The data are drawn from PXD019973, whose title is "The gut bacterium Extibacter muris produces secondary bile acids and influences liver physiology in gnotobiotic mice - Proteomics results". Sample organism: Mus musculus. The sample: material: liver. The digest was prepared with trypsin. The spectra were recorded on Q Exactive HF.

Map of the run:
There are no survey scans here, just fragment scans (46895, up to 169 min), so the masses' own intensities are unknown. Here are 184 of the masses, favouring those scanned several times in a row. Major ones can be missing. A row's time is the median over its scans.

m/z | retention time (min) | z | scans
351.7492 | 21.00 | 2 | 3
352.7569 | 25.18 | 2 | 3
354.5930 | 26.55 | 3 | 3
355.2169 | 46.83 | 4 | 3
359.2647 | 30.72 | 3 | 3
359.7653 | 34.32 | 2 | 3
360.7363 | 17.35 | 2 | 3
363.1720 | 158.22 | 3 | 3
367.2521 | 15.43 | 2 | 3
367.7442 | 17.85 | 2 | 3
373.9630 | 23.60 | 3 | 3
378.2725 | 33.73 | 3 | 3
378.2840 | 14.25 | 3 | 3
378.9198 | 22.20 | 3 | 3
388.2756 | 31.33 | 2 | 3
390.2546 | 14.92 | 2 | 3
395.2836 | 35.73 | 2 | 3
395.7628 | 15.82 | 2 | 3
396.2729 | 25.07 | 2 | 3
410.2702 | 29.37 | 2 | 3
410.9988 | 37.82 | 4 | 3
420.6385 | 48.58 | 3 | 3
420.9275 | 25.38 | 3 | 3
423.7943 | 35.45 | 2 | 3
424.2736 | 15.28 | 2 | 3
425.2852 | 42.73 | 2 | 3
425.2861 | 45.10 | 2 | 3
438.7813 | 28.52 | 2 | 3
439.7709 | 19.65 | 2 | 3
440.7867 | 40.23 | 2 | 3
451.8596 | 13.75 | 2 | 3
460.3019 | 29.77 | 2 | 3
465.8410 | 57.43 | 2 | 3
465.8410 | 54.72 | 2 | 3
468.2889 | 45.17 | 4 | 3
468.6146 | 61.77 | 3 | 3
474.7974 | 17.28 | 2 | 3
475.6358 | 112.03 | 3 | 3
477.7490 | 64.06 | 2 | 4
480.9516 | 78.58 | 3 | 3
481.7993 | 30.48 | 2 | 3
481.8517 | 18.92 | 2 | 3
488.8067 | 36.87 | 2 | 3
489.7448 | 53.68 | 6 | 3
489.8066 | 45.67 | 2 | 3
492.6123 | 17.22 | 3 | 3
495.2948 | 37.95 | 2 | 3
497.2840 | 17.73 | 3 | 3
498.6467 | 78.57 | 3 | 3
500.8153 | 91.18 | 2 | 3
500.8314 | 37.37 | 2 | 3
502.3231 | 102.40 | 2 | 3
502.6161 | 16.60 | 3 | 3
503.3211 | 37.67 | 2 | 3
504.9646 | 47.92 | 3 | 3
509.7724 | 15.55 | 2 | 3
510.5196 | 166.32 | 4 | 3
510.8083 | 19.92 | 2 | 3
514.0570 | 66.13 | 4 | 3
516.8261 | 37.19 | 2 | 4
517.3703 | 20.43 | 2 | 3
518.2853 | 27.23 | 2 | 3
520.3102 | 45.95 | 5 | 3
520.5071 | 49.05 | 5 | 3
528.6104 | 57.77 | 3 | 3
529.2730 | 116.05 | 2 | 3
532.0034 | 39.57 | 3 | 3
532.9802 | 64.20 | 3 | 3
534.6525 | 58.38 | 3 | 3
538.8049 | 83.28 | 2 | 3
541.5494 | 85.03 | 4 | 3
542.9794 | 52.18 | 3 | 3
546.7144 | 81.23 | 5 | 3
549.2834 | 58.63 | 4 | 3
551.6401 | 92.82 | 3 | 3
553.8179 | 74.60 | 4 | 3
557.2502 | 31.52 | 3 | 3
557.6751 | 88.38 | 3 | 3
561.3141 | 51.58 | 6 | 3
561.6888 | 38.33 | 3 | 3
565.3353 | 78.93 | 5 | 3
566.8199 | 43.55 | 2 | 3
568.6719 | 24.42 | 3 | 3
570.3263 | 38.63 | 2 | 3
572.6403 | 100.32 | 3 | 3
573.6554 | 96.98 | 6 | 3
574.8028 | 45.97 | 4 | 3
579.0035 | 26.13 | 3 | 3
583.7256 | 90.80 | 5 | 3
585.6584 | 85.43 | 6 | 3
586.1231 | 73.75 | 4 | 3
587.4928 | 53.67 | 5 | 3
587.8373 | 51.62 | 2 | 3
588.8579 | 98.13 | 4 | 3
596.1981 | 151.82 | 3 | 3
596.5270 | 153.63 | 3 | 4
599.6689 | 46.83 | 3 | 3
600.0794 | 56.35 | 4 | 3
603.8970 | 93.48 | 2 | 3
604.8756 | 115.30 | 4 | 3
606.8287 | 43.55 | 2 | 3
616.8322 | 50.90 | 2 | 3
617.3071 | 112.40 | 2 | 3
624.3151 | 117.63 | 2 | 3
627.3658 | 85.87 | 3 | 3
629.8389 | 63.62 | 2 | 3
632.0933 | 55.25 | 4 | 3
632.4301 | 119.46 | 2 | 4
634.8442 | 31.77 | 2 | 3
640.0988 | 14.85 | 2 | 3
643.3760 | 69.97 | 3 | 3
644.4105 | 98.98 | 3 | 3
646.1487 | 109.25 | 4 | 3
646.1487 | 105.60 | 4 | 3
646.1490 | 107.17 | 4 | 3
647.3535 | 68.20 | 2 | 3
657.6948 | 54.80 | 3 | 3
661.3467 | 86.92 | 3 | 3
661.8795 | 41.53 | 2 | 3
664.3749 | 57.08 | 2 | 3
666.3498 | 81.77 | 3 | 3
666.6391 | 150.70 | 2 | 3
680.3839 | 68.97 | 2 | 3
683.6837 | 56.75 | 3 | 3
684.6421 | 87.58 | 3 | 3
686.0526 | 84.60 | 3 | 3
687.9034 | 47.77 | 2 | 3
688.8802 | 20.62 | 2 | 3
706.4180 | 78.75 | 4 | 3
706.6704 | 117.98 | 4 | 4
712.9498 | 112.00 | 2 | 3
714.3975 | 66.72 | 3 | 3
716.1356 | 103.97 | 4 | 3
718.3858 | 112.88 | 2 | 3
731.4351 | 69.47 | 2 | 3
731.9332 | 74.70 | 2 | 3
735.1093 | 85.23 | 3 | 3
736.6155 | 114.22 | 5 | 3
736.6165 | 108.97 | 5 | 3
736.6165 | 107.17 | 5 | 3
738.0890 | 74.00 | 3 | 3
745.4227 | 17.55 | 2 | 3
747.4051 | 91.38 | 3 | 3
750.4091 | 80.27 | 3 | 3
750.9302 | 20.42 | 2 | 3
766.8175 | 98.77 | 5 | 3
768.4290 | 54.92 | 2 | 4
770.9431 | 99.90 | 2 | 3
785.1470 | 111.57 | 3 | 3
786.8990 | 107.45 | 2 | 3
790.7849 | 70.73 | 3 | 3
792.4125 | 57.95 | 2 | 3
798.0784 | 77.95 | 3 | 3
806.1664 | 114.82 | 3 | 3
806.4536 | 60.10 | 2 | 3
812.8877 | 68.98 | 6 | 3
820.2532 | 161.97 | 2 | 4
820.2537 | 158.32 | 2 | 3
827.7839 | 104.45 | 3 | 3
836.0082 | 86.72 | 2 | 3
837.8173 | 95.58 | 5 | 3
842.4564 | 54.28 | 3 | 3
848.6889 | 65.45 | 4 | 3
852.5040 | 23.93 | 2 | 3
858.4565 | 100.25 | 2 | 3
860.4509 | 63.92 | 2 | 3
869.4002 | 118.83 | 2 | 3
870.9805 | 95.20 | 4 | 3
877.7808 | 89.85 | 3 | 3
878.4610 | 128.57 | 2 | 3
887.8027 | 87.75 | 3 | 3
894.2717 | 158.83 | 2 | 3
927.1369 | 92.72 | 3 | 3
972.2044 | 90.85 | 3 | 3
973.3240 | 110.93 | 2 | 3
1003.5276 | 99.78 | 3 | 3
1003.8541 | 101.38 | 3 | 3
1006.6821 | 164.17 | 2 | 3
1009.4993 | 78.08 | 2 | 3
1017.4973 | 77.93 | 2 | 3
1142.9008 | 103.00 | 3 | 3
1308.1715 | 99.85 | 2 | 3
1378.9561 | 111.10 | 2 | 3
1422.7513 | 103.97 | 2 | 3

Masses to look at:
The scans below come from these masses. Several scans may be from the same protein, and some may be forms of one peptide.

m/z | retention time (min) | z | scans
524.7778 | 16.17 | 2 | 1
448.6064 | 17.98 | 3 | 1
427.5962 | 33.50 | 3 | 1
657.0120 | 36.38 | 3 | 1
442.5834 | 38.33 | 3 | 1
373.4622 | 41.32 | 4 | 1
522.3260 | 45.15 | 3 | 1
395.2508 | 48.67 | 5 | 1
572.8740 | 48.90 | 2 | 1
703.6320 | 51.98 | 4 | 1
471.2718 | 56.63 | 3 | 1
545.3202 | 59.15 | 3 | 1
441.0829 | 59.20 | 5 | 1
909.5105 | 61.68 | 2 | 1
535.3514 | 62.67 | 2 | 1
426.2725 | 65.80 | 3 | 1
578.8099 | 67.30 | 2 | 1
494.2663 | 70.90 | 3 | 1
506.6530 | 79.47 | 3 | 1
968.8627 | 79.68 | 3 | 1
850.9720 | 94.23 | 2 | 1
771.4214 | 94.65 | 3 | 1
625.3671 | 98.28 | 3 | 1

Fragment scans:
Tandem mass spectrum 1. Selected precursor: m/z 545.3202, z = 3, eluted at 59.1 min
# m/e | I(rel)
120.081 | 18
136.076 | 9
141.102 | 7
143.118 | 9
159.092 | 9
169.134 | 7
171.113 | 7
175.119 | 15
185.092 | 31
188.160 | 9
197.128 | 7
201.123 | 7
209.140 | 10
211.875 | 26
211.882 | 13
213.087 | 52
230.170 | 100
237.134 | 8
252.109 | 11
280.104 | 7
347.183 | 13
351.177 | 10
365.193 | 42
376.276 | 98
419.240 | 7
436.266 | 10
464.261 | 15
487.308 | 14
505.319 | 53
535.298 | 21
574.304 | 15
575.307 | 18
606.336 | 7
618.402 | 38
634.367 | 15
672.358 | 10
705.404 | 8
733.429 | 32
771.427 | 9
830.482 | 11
Proposed peptide: LNHVAVAVPDLEK[TMT6plex] (99%)
Identified fragments:
376.276: y1
505.319: y2
618.402: y3
733.429: y4
830.482: y5
365.193: b3
464.261: b4
535.298: b5
634.367: b6
705.404: b7
487.308: y2-H2O
347.183: b3-H2O
436.266: a4
143.118: int VA-CO
169.134: int VP-CO
171.113: int VA
185.092: int PD-CO
197.128: int VP
209.140: int HV-CO
213.087: int PD
237.134: int HV
252.109: int NH
351.177: int NHV
230.170: intact tag

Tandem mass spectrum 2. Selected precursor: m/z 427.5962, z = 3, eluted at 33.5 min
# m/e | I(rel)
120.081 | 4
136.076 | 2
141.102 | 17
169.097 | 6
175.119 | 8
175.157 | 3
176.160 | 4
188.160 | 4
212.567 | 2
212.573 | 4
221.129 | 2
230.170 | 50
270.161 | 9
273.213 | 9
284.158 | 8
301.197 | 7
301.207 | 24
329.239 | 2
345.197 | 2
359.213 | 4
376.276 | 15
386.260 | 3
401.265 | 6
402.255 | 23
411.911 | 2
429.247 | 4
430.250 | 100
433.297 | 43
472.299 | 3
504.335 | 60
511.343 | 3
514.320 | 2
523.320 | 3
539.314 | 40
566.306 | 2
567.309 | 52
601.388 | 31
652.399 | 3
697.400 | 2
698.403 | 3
Proposed peptide: [TMT6plex]-AEHIPAGK[TMT6plex] (99%)
Identified fragments:
376.276: y1
433.297: y2
504.335: y3
601.388: y4
301.197: y4++
301.207: b1
430.250: b2
567.309: b3
284.158: b3++
273.213: a1
402.255: a2
539.314: a3
141.102: int PA-CO
169.097: int PA
230.170: intact tag

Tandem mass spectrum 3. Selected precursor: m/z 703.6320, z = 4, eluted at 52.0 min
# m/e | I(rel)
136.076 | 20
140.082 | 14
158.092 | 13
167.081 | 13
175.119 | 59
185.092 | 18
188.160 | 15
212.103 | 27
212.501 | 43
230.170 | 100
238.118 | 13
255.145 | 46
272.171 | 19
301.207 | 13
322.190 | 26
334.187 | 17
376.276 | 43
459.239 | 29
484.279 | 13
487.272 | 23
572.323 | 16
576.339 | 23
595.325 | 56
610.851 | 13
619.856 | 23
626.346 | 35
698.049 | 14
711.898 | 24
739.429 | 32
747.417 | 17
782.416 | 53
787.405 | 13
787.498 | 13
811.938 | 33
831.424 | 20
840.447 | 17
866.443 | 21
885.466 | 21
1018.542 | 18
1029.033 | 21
Proposed peptide: [TMT6plex]-AADRLPNLASPSAEGPPRPSPGTAPR (99%)
Identified fragments:
175.119: y1
272.171: y2
782.416: y8
595.325: y12++
787.405: y16++
866.443: y18++
301.207: b1
487.272: b3
322.190: b4++
484.279: b7++
576.339: b9++
619.856: b10++
711.898: b12++
747.417: b13++
811.938: b14++
840.447: b15++
158.092: y1-NH3
255.145: y2-NH3
1018.542: y10-NH3
626.346: b4-NH3
739.429: b5-NH3
610.851: b10-H2O++
167.081: int SP-H2O
185.092: int SP
212.103: int PN
230.170: intact tag

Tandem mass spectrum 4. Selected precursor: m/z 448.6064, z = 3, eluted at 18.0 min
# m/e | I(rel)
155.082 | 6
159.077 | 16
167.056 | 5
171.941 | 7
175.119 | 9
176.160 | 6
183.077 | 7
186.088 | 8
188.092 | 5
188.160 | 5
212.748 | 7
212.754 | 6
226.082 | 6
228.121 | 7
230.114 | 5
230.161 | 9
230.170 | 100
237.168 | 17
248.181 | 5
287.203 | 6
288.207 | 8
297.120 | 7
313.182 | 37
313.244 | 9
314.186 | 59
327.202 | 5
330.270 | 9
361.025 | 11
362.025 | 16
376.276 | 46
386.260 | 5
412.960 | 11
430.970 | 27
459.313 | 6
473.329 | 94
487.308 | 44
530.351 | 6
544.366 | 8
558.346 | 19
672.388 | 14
Proposed peptide: K[TMT6plex]EANQAPK[TMT6plex] (90%)
Identified fragments:
376.276: y1
473.329: y2
237.168: y2++
544.366: y3
487.308: b2
558.346: b3
672.388: b4
330.270: a1
459.313: a2
530.351: a3
230.170: intact tag

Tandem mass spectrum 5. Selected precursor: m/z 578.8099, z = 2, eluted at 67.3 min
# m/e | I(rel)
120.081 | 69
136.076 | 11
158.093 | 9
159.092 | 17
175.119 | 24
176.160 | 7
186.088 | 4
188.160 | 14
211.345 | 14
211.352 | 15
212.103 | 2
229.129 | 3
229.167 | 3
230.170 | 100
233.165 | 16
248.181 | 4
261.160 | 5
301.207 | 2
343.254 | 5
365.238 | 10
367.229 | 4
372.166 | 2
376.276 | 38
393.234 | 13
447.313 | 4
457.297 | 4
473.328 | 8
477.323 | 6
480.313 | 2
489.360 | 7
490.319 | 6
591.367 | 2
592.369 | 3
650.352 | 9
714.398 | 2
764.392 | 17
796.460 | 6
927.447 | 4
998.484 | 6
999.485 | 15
Proposed peptide: [TMT6plex]-YWANFAR (95%)
Identified fragments:
175.119: y1
393.234: b1
650.352: b3
764.392: b4
158.093: y1-NH3
229.129: y2-NH3
365.238: a1
372.166: int WAN
120.081: Imm-F
136.076: Imm-Y
159.092: Imm-W
230.170: intact tag

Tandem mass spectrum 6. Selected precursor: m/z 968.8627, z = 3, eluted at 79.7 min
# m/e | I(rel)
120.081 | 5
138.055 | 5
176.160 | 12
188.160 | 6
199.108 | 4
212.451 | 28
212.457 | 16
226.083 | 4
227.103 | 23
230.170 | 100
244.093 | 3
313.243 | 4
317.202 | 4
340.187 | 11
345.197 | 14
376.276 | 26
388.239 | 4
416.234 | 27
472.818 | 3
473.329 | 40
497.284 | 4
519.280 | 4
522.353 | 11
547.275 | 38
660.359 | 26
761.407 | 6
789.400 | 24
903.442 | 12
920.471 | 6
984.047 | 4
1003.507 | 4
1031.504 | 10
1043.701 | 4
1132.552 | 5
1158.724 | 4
Proposed peptide: [TMT6plex]-DAMLENQTPELFQDVNK[TMT6plex]PK[TMT6plex] (99%)
Identified fragments:
376.276: y1
473.329: y2
472.818: y4++
1043.701: y5
522.353: y5++
1158.724: y6
345.197: b1
416.234: b2
547.275: b3
660.359: b4
789.400: b5
903.442: b6
1031.504: b7
1132.552: b8
317.202: a1
388.239: a2
519.280: a3
761.407: a5
1003.507: a7
199.108: int TP
226.083: int EN-H2O
227.103: int PE
244.093: int EN
340.187: int PEL
120.081: Imm-F
230.170: intact tag

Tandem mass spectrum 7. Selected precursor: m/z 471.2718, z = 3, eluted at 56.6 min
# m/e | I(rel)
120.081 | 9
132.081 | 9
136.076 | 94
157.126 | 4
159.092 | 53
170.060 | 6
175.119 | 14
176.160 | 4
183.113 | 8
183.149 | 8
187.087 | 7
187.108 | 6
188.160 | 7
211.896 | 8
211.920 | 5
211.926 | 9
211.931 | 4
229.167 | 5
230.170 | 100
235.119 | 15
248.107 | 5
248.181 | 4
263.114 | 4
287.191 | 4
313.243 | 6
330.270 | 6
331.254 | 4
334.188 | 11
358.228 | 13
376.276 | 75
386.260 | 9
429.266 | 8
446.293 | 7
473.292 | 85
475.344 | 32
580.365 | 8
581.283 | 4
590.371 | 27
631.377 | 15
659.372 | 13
Proposed peptide: K[TMT6plex]DWYDVK[TMT6plex] (75%)
Identified fragments:
376.276: y1
475.344: y2
590.371: y3
473.292: b2
659.372: b3
330.270: a1
631.377: a3
136.076: Imm-Y
159.092: Imm-W
230.170: intact tag

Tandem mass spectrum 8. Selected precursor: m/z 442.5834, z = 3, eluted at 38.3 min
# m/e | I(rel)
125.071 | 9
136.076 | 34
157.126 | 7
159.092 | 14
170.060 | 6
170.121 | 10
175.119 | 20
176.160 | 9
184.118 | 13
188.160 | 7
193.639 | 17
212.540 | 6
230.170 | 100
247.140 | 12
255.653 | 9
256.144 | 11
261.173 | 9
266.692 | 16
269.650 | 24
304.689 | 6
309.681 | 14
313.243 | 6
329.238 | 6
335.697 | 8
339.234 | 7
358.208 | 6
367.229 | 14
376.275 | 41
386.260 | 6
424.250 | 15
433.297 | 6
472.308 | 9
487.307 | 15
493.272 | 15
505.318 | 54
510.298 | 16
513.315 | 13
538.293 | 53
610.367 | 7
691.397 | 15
Proposed peptide: [TMT6plex]-HGNPWEK[TMT6plex] (99%)
Identified fragments:
376.275: y1
505.318: y2
691.397: y3
367.229: b1
184.118: b1++
424.250: b2
538.293: b3
269.650: b3++
487.307: y2-H2O
339.234: a1
510.298: a3
159.092: Imm-W
230.170: intact tag

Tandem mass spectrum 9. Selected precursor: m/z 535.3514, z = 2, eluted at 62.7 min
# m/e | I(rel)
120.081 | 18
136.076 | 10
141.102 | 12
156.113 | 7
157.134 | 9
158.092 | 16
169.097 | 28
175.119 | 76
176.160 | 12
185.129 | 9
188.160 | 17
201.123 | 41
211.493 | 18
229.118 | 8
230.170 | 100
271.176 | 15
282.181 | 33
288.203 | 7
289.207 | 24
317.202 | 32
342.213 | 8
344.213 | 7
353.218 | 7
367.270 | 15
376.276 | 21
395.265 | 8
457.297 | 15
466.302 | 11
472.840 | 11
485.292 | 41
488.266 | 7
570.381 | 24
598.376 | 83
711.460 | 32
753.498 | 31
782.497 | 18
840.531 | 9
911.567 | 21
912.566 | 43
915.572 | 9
Proposed peptide: [TMT6plex]-SPALIALR (99%)
Identified fragments:
175.119: y1
288.203: y2
753.498: y7
317.202: b1
485.292: b3
598.376: b4
711.460: b5
782.497: b6
158.092: y1-NH3
271.176: y2-NH3
342.213: y3-NH3
289.207: a1
457.297: a3
570.381: a4
141.102: int PA-CO
157.134: int AL-CO
169.097: int PA
185.129: int AL
282.181: int PAL
395.265: int PALI
466.302: int PALIA
230.170: intact tag

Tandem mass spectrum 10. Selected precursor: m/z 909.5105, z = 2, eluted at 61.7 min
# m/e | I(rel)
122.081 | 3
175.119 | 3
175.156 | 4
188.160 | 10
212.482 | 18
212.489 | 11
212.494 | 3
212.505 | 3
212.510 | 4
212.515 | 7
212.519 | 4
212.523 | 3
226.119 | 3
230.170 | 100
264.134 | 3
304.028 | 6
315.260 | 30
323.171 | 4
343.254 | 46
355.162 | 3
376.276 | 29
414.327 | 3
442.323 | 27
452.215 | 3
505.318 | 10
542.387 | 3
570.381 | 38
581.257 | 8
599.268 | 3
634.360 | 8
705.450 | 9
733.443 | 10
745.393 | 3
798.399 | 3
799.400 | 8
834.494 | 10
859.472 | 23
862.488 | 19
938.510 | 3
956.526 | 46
Proposed peptide: [TMT6plex]-LVQYEPPQEEK[TMT6plex] (99%)
Identified fragments:
376.276: y1
505.318: y2
634.360: y3
859.472: y5
956.526: y6
343.254: b1
442.323: b2
570.381: b3
733.443: b4
862.488: b5
745.393: y4-NH3
938.510: y6-H2O
315.260: a1
414.327: a2
542.387: a3
705.450: a4
834.494: a5
226.119: int PQ
323.171: int PPQ
355.162: int PQE
452.215: int EPPQ
581.257: int PPQEE
230.170: intact tag

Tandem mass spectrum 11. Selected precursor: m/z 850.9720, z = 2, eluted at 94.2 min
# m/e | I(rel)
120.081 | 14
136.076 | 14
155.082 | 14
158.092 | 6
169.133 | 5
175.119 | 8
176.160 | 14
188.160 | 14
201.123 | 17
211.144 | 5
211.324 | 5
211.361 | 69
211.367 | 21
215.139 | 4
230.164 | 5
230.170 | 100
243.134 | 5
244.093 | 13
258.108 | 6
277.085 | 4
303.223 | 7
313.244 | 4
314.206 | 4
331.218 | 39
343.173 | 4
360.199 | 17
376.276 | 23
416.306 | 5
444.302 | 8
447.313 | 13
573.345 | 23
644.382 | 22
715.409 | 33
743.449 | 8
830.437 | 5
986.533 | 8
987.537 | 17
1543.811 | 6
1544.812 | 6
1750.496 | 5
Proposed peptide: [TMT6plex]-TLEAVQDLLEQGR (99%)
Identified fragments:
175.119: y1
360.199: y3
715.409: y6
830.437: y7
331.218: b1
444.302: b2
573.345: b3
644.382: b4
743.449: b5
986.533: b7
158.092: y1-NH3
343.173: y3-NH3
303.223: a1
416.306: a2
230.170: intact tag

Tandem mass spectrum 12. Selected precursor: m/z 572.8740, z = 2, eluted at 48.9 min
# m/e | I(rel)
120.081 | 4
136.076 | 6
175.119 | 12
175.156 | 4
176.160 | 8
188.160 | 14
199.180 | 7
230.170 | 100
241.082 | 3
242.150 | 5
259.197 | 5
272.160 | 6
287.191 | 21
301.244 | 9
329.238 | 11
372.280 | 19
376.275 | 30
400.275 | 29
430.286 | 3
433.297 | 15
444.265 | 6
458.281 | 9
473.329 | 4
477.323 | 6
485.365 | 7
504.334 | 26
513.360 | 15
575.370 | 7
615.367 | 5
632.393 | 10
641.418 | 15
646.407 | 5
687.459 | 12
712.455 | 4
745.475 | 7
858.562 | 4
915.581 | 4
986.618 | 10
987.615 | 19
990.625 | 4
Proposed peptide: [TMT6plex]-GLIQAGK[TMT6plex] (99%)
Identified fragments:
376.275: y1
433.297: y2
504.334: y3
632.393: y4
745.475: y5
858.562: y6
287.191: b1
400.275: b2
513.360: b3
641.418: b4
712.455: b5
615.367: y4-NH3
259.197: a1
372.280: a2
485.365: a3
242.150: int IQ
230.170: intact tag

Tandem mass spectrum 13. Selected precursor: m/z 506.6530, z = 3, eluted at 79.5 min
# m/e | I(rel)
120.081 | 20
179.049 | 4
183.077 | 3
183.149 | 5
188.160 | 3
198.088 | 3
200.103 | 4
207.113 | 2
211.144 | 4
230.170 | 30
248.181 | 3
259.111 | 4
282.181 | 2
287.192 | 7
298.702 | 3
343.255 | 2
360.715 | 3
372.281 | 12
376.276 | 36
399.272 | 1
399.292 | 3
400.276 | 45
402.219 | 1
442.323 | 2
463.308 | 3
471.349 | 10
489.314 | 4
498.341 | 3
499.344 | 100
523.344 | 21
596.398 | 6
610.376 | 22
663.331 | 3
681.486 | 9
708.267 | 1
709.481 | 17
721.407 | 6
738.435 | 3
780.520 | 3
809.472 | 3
Proposed peptide: [TMT6plex]-GIVPLAQSFK[TMT6plex] (99%)
Identified fragments:
376.276: y1
523.344: y2
610.376: y3
738.435: y4
809.472: y5
287.192: b1
400.276: b2
499.344: b3
596.398: b4
709.481: b5
780.520: b6
721.407: y4-NH3
360.715: y4-H2O++
372.281: a2
471.349: a3
681.486: a5
183.149: int PL-CO
200.103: int AQ
211.144: int PL
282.181: int PLA
120.081: Imm-F
230.170: intact tag

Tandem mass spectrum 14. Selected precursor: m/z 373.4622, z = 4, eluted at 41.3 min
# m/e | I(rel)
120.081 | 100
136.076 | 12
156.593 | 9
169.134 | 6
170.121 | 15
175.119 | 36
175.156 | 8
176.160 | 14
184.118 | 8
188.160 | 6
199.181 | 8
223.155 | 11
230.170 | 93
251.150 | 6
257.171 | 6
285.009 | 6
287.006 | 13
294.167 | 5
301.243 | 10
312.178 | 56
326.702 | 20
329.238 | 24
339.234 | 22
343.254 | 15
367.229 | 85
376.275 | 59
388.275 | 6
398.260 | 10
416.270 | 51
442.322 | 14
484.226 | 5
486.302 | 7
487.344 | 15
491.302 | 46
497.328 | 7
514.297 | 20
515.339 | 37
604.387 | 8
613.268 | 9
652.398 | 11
Proposed peptide: [TMT6plex]-VSVHIIEGDHR (99%)
Identified fragments:
175.119: y1
312.178: y2
156.593: y2++
484.226: y4
613.268: y5
329.238: b1
416.270: b2
515.339: b3
652.398: b4
326.702: b4++
294.167: y2-H2O
398.260: b2-H2O
497.328: b3-H2O
301.243: a1
388.275: a2
487.344: a3
230.170: intact tag

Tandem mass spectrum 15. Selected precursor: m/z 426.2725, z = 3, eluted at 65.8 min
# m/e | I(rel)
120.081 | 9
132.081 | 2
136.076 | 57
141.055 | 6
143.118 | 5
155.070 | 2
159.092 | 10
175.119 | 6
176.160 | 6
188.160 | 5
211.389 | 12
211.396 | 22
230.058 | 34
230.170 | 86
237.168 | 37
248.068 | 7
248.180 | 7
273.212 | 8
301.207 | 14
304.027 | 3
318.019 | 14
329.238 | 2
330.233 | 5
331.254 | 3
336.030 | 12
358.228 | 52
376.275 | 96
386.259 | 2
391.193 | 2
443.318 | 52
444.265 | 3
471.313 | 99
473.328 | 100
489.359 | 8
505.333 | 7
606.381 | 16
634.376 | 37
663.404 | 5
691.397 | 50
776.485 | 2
Proposed peptide: [TMT6plex]-AGLYGLPK[TMT6plex] (99%)
Identified fragments:
376.275: y1
473.328: y2
237.168: y2++
301.207: b1
358.228: b2
471.313: b3
634.376: b4
691.397: b5
273.212: a1
330.233: a2
443.318: a3
606.381: a4
663.404: a5
136.076: Imm-Y
230.170: intact tag

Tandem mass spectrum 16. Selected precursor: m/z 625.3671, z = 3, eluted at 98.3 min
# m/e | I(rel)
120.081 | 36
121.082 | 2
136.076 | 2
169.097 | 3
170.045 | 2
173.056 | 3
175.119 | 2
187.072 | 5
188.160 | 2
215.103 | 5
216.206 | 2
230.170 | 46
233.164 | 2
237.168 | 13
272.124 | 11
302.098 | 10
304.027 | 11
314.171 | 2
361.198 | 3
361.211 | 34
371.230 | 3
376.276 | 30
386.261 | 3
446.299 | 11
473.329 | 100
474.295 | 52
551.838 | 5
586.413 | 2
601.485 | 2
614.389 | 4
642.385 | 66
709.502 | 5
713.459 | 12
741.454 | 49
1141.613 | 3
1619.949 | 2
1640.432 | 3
Proposed peptide: [TMT6plex]-MIPAVVDGEFLPK[TMT6plex] (99%)
Identified fragments:
376.276: y1
473.329: y2
237.168: y2++
586.413: y3
361.211: b1
474.295: b2
642.385: b4
741.454: b5
1141.613: b9
446.299: a2
614.389: a4
713.459: a5
169.097: int PA
173.056: int DG
187.072: int GE
215.103: int VD
272.124: int VDG
302.098: int DGE
314.171: int VVD
120.081: Imm-F
230.170: intact tag

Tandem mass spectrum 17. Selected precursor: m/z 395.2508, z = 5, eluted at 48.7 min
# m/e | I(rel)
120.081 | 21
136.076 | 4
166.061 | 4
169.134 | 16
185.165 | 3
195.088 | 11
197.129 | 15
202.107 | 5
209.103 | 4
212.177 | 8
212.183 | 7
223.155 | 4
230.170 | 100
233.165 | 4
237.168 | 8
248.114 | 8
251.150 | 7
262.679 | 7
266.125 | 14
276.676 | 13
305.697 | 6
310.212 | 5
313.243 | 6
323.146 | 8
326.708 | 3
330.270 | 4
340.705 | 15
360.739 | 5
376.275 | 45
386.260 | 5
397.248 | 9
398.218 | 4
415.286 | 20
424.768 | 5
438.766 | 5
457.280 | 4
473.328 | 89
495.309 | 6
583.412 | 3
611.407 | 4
Proposed peptide: IGAHGK[TMT6plex]PVIFLHPK[TMT6plex] (65%)
Identified fragments:
376.275: y1
473.328: y2
237.168: y2++
305.697: y3++
397.248: b6++
495.309: b8++
266.125: int GAH
310.212: int PVI
323.146: int GAHG
398.218: int FLH
457.280: int PVIF
611.407: int GK[TMT6plex]PV
120.081: Imm-F
230.170: intact tag

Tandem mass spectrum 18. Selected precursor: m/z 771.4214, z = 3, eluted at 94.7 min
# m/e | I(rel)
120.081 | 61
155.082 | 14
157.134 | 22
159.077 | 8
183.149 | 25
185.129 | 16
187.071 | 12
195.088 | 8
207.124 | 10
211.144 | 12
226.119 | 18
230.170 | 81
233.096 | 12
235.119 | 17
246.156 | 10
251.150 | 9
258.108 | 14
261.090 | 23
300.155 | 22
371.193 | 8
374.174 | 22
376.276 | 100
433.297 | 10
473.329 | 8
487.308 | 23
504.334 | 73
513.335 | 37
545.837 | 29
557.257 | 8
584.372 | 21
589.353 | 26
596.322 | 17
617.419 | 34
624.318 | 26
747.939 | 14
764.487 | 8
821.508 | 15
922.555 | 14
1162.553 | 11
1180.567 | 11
Proposed peptide: MELLHPLGSDSPITGFLQK[TMT6plex] (99%)
Identified fragments:
376.276: y1
504.334: y2
617.419: y3
764.487: y4
821.508: y5
922.555: y6
261.090: b2
374.174: b3
624.318: b5
1180.567: b11
487.308: y2-NH3
1162.553: b11-H2O
233.096: a2
596.322: a5
159.077: int TG
183.149: int PL-CO
207.124: int HP-CO
211.144: int PL
235.119: int HP
251.150: int LH
557.257: int PLGSDS
120.081: Imm-F
230.170: intact tag

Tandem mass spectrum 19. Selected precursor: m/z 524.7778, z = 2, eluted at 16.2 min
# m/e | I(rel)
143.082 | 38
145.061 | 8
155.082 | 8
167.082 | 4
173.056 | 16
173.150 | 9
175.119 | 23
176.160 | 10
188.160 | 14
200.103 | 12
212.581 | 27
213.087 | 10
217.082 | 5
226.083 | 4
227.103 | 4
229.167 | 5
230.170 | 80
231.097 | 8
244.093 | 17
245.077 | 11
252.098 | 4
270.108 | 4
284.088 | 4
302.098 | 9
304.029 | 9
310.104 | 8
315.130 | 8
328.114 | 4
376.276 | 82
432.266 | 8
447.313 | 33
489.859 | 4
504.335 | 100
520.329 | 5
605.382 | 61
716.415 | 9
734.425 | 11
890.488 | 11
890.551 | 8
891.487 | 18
Proposed peptide: AAGDETGAK[TMT6plex] (99%)
Identified fragments:
376.276: y1
447.313: y2
504.335: y3
605.382: y4
734.425: y5
143.082: b2
200.103: b3
315.130: b4
716.415: y5-H2O
145.061: int GD-CO
173.056: int GD
213.087: int ET-H2O
217.082: int DE-CO
231.097: int ET
244.093: int AGD
245.077: int DE
284.088: int GDE-H2O
302.098: int GDE
230.170: intact tag

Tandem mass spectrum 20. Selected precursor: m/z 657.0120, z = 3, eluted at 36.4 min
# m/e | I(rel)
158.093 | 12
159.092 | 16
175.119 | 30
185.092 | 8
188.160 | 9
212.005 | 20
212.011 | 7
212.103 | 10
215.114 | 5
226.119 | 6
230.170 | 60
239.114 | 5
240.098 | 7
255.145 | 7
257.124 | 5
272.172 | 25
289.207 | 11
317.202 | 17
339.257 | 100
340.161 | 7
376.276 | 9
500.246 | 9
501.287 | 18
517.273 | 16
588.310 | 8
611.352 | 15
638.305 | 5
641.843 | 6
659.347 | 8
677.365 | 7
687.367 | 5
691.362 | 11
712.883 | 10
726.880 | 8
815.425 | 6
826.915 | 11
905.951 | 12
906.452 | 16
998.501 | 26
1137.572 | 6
Proposed peptide: [TMT6plex]-SPSWQRPNQAAPSTGR (99%)
Identified fragments:
175.119: y1
517.273: y5
588.310: y6
659.347: y7
998.501: y10
826.915: y15++
317.202: b1
501.287: b3
687.367: b4
815.425: b5
691.362: b10++
726.880: b11++
158.093: y1-NH3
215.114: y2-NH3
500.246: y5-NH3
1137.572: y11-NH3
289.207: a1
340.161: int PNQ
159.092: Imm-W
230.170: intact tag

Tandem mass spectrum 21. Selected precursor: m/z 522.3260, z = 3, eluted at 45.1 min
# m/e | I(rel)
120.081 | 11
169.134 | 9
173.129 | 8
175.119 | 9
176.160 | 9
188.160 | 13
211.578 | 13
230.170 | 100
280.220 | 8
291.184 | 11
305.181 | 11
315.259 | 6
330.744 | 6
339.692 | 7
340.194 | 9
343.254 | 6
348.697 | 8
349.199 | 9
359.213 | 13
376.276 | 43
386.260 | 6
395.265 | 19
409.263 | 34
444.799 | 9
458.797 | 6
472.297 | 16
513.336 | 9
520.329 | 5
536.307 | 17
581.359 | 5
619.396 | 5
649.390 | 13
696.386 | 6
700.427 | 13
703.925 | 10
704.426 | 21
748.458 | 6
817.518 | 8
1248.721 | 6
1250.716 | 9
Proposed peptide: [TMT6plex]-K[TMT6plex]TEVLC[Carbamidomethyl]K[TMT6plex] (99%)
Identified fragments:
376.276: y1
536.307: y2
649.390: y3
748.458: y4
817.518: b3
409.263: b3++
458.797: b4++
230.170: intact tag

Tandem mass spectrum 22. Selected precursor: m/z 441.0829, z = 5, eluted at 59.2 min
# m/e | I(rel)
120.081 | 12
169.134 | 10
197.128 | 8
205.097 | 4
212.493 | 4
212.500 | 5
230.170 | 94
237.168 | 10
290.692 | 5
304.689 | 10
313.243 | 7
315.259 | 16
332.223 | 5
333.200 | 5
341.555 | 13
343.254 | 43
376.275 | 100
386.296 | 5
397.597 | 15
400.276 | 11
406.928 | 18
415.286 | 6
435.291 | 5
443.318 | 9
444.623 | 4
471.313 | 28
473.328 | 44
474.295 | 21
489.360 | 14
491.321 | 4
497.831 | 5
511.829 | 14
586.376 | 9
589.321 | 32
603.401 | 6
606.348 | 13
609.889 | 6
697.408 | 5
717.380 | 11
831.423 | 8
Proposed peptide: [TMT6plex]-IGAHGK[TMT6plex]PVIFLHPK[TMT6plex] (99%)
Identified fragments:
376.275: y1
473.328: y2
237.168: y2++
343.254: b1
400.276: b2
471.313: b3
304.689: b4++
333.200: b5++
511.829: b6++
341.555: b6+++
609.889: b8++
406.928: b8+++
444.623: b9+++
315.259: a1
443.318: a3
169.134: int PV-CO
197.128: int PV
415.286: int GK[TMT6plex]
120.081: Imm-F
230.170: intact tag
Likely also present: [TMT6plex]-LMDQNLK[TMT6plex] [z=3] - b2 474.295, y2 489.360, b3 589.321, y3 603.401, b4 717.380, b5 831.423

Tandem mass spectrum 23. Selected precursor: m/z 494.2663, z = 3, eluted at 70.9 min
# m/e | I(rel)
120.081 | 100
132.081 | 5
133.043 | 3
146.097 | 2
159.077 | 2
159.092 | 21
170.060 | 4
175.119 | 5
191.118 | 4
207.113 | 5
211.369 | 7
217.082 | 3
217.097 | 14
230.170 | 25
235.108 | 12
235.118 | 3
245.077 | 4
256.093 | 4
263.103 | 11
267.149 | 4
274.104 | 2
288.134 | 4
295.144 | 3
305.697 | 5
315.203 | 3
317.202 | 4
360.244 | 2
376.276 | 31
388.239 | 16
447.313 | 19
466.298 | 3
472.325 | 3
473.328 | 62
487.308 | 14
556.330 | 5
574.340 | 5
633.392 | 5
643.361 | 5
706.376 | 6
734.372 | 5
Proposed peptide: FDASFFGVHPK[TMT6plex] (30%)
Identified fragments:
376.276: y1
473.328: y2
305.697: y3++
263.103: b2
235.108: a2
159.077: int AS
235.118: int HP
256.093: int DAS-H2O
267.149: int FF-CO
274.104: int DAS
295.144: int FF
120.081: Imm-F
230.170: intact tag

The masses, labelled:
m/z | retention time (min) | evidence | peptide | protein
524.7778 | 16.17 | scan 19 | AAGDETGAK[TMT6plex] | Rps3a
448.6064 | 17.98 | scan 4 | K[TMT6plex]EANQAPK[TMT6plex] | Lrrc59
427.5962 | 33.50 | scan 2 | [TMT6plex]-AEHIPAGK[TMT6plex] | Pdlim5
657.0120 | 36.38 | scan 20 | [TMT6plex]-SPSWQRPNQAAPSTGR | Pdlim5
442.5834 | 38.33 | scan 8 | [TMT6plex]-HGNPWEK[TMT6plex] | Pygl
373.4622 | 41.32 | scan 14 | [TMT6plex]-VSVHIIEGDHR | Fasn
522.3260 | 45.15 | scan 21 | [TMT6plex]-K[TMT6plex]TEVLC[Carbamidomethyl]K[TMT6plex] | Cpt2
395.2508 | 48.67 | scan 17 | IGAHGK[TMT6plex]PVIFLHPK[TMT6plex] (uncertain) | Mcee, if the peptide is right
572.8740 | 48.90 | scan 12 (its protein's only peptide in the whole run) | [TMT6plex]-GLIQAGK[TMT6plex] | Pycr3 (rests on one peptide)
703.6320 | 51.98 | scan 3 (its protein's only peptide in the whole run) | [TMT6plex]-AADRLPNLASPSAEGPPRPSPGTAPR | Tom1 (rests on one peptide)
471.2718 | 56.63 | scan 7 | K[TMT6plex]DWYDVK[TMT6plex] (uncertain) | Rps3a, if the peptide is right
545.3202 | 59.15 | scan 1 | LNHVAVAVPDLEK[TMT6plex] | Mcee
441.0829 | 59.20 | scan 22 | [TMT6plex]-IGAHGK[TMT6plex]PVIFLHPK[TMT6plex] | Mcee
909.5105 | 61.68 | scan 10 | [TMT6plex]-LVQYEPPQEEK[TMT6plex] | Mycbp
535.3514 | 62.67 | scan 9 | [TMT6plex]-SPALIALR | Akr1c13
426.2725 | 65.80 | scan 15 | [TMT6plex]-AGLYGLPK[TMT6plex] | Fasn
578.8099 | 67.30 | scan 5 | [TMT6plex]-YWANFAR | Ces2a (or a close relative)
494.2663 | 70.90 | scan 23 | FDASFFGVHPK[TMT6plex] (only a guess) | Fasn, if the peptide is right
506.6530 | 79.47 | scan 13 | [TMT6plex]-GIVPLAQSFK[TMT6plex] | Akr1c13
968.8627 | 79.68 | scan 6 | [TMT6plex]-DAMLENQTPELFQDVNK[TMT6plex]PK[TMT6plex] | Fasn
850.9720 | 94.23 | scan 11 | [TMT6plex]-TLEAVQDLLEQGR | Fasn
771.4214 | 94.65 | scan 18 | MELLHPLGSDSPITGFLQK[TMT6plex] | Mcee
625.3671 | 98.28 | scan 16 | [TMT6plex]-MIPAVVDGEFLPK[TMT6plex] | Ces2a

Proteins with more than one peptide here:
- Scans 1, 18 and 22: 3 peptides of Methylmalonyl-CoA epimerase, mitochondrial (Mcee, Q9D1I5). These scans cover residues 50-62, 98-116 and 153-166 of its 178 residues. Scan 17 may belong here too.
- Scans 2 and 20: 2 peptides of PDZ and LIM domain protein 5 (Pdlim5, Q8CI51). These scans cover residues 359-374 and 403-410 of its 591 residues.
- Scans 5 and 16: 2 peptides of Pyrethroid hydrolase Ces2a (Ces2a, Q8QZR3). These scans cover residues 308-320 and 489-495 of its 558 residues. 1 of the peptides could also come from a close relative.
- Scans 6, 11, 14 and 15: 4 peptides of Fatty acid synthase (Fasn, P19096). These scans cover residues 42-49, 430-442, 1970-1988 and 2465-2475 of its 2504 residues. Scan 23 may belong here too.
- Scans 9 and 13: 2 peptides of Aldo-keto reductase family 1 member C13 (Akr1c13, Q8VC28). These scans cover residues 251-258 and 264-273 of its 323 residues.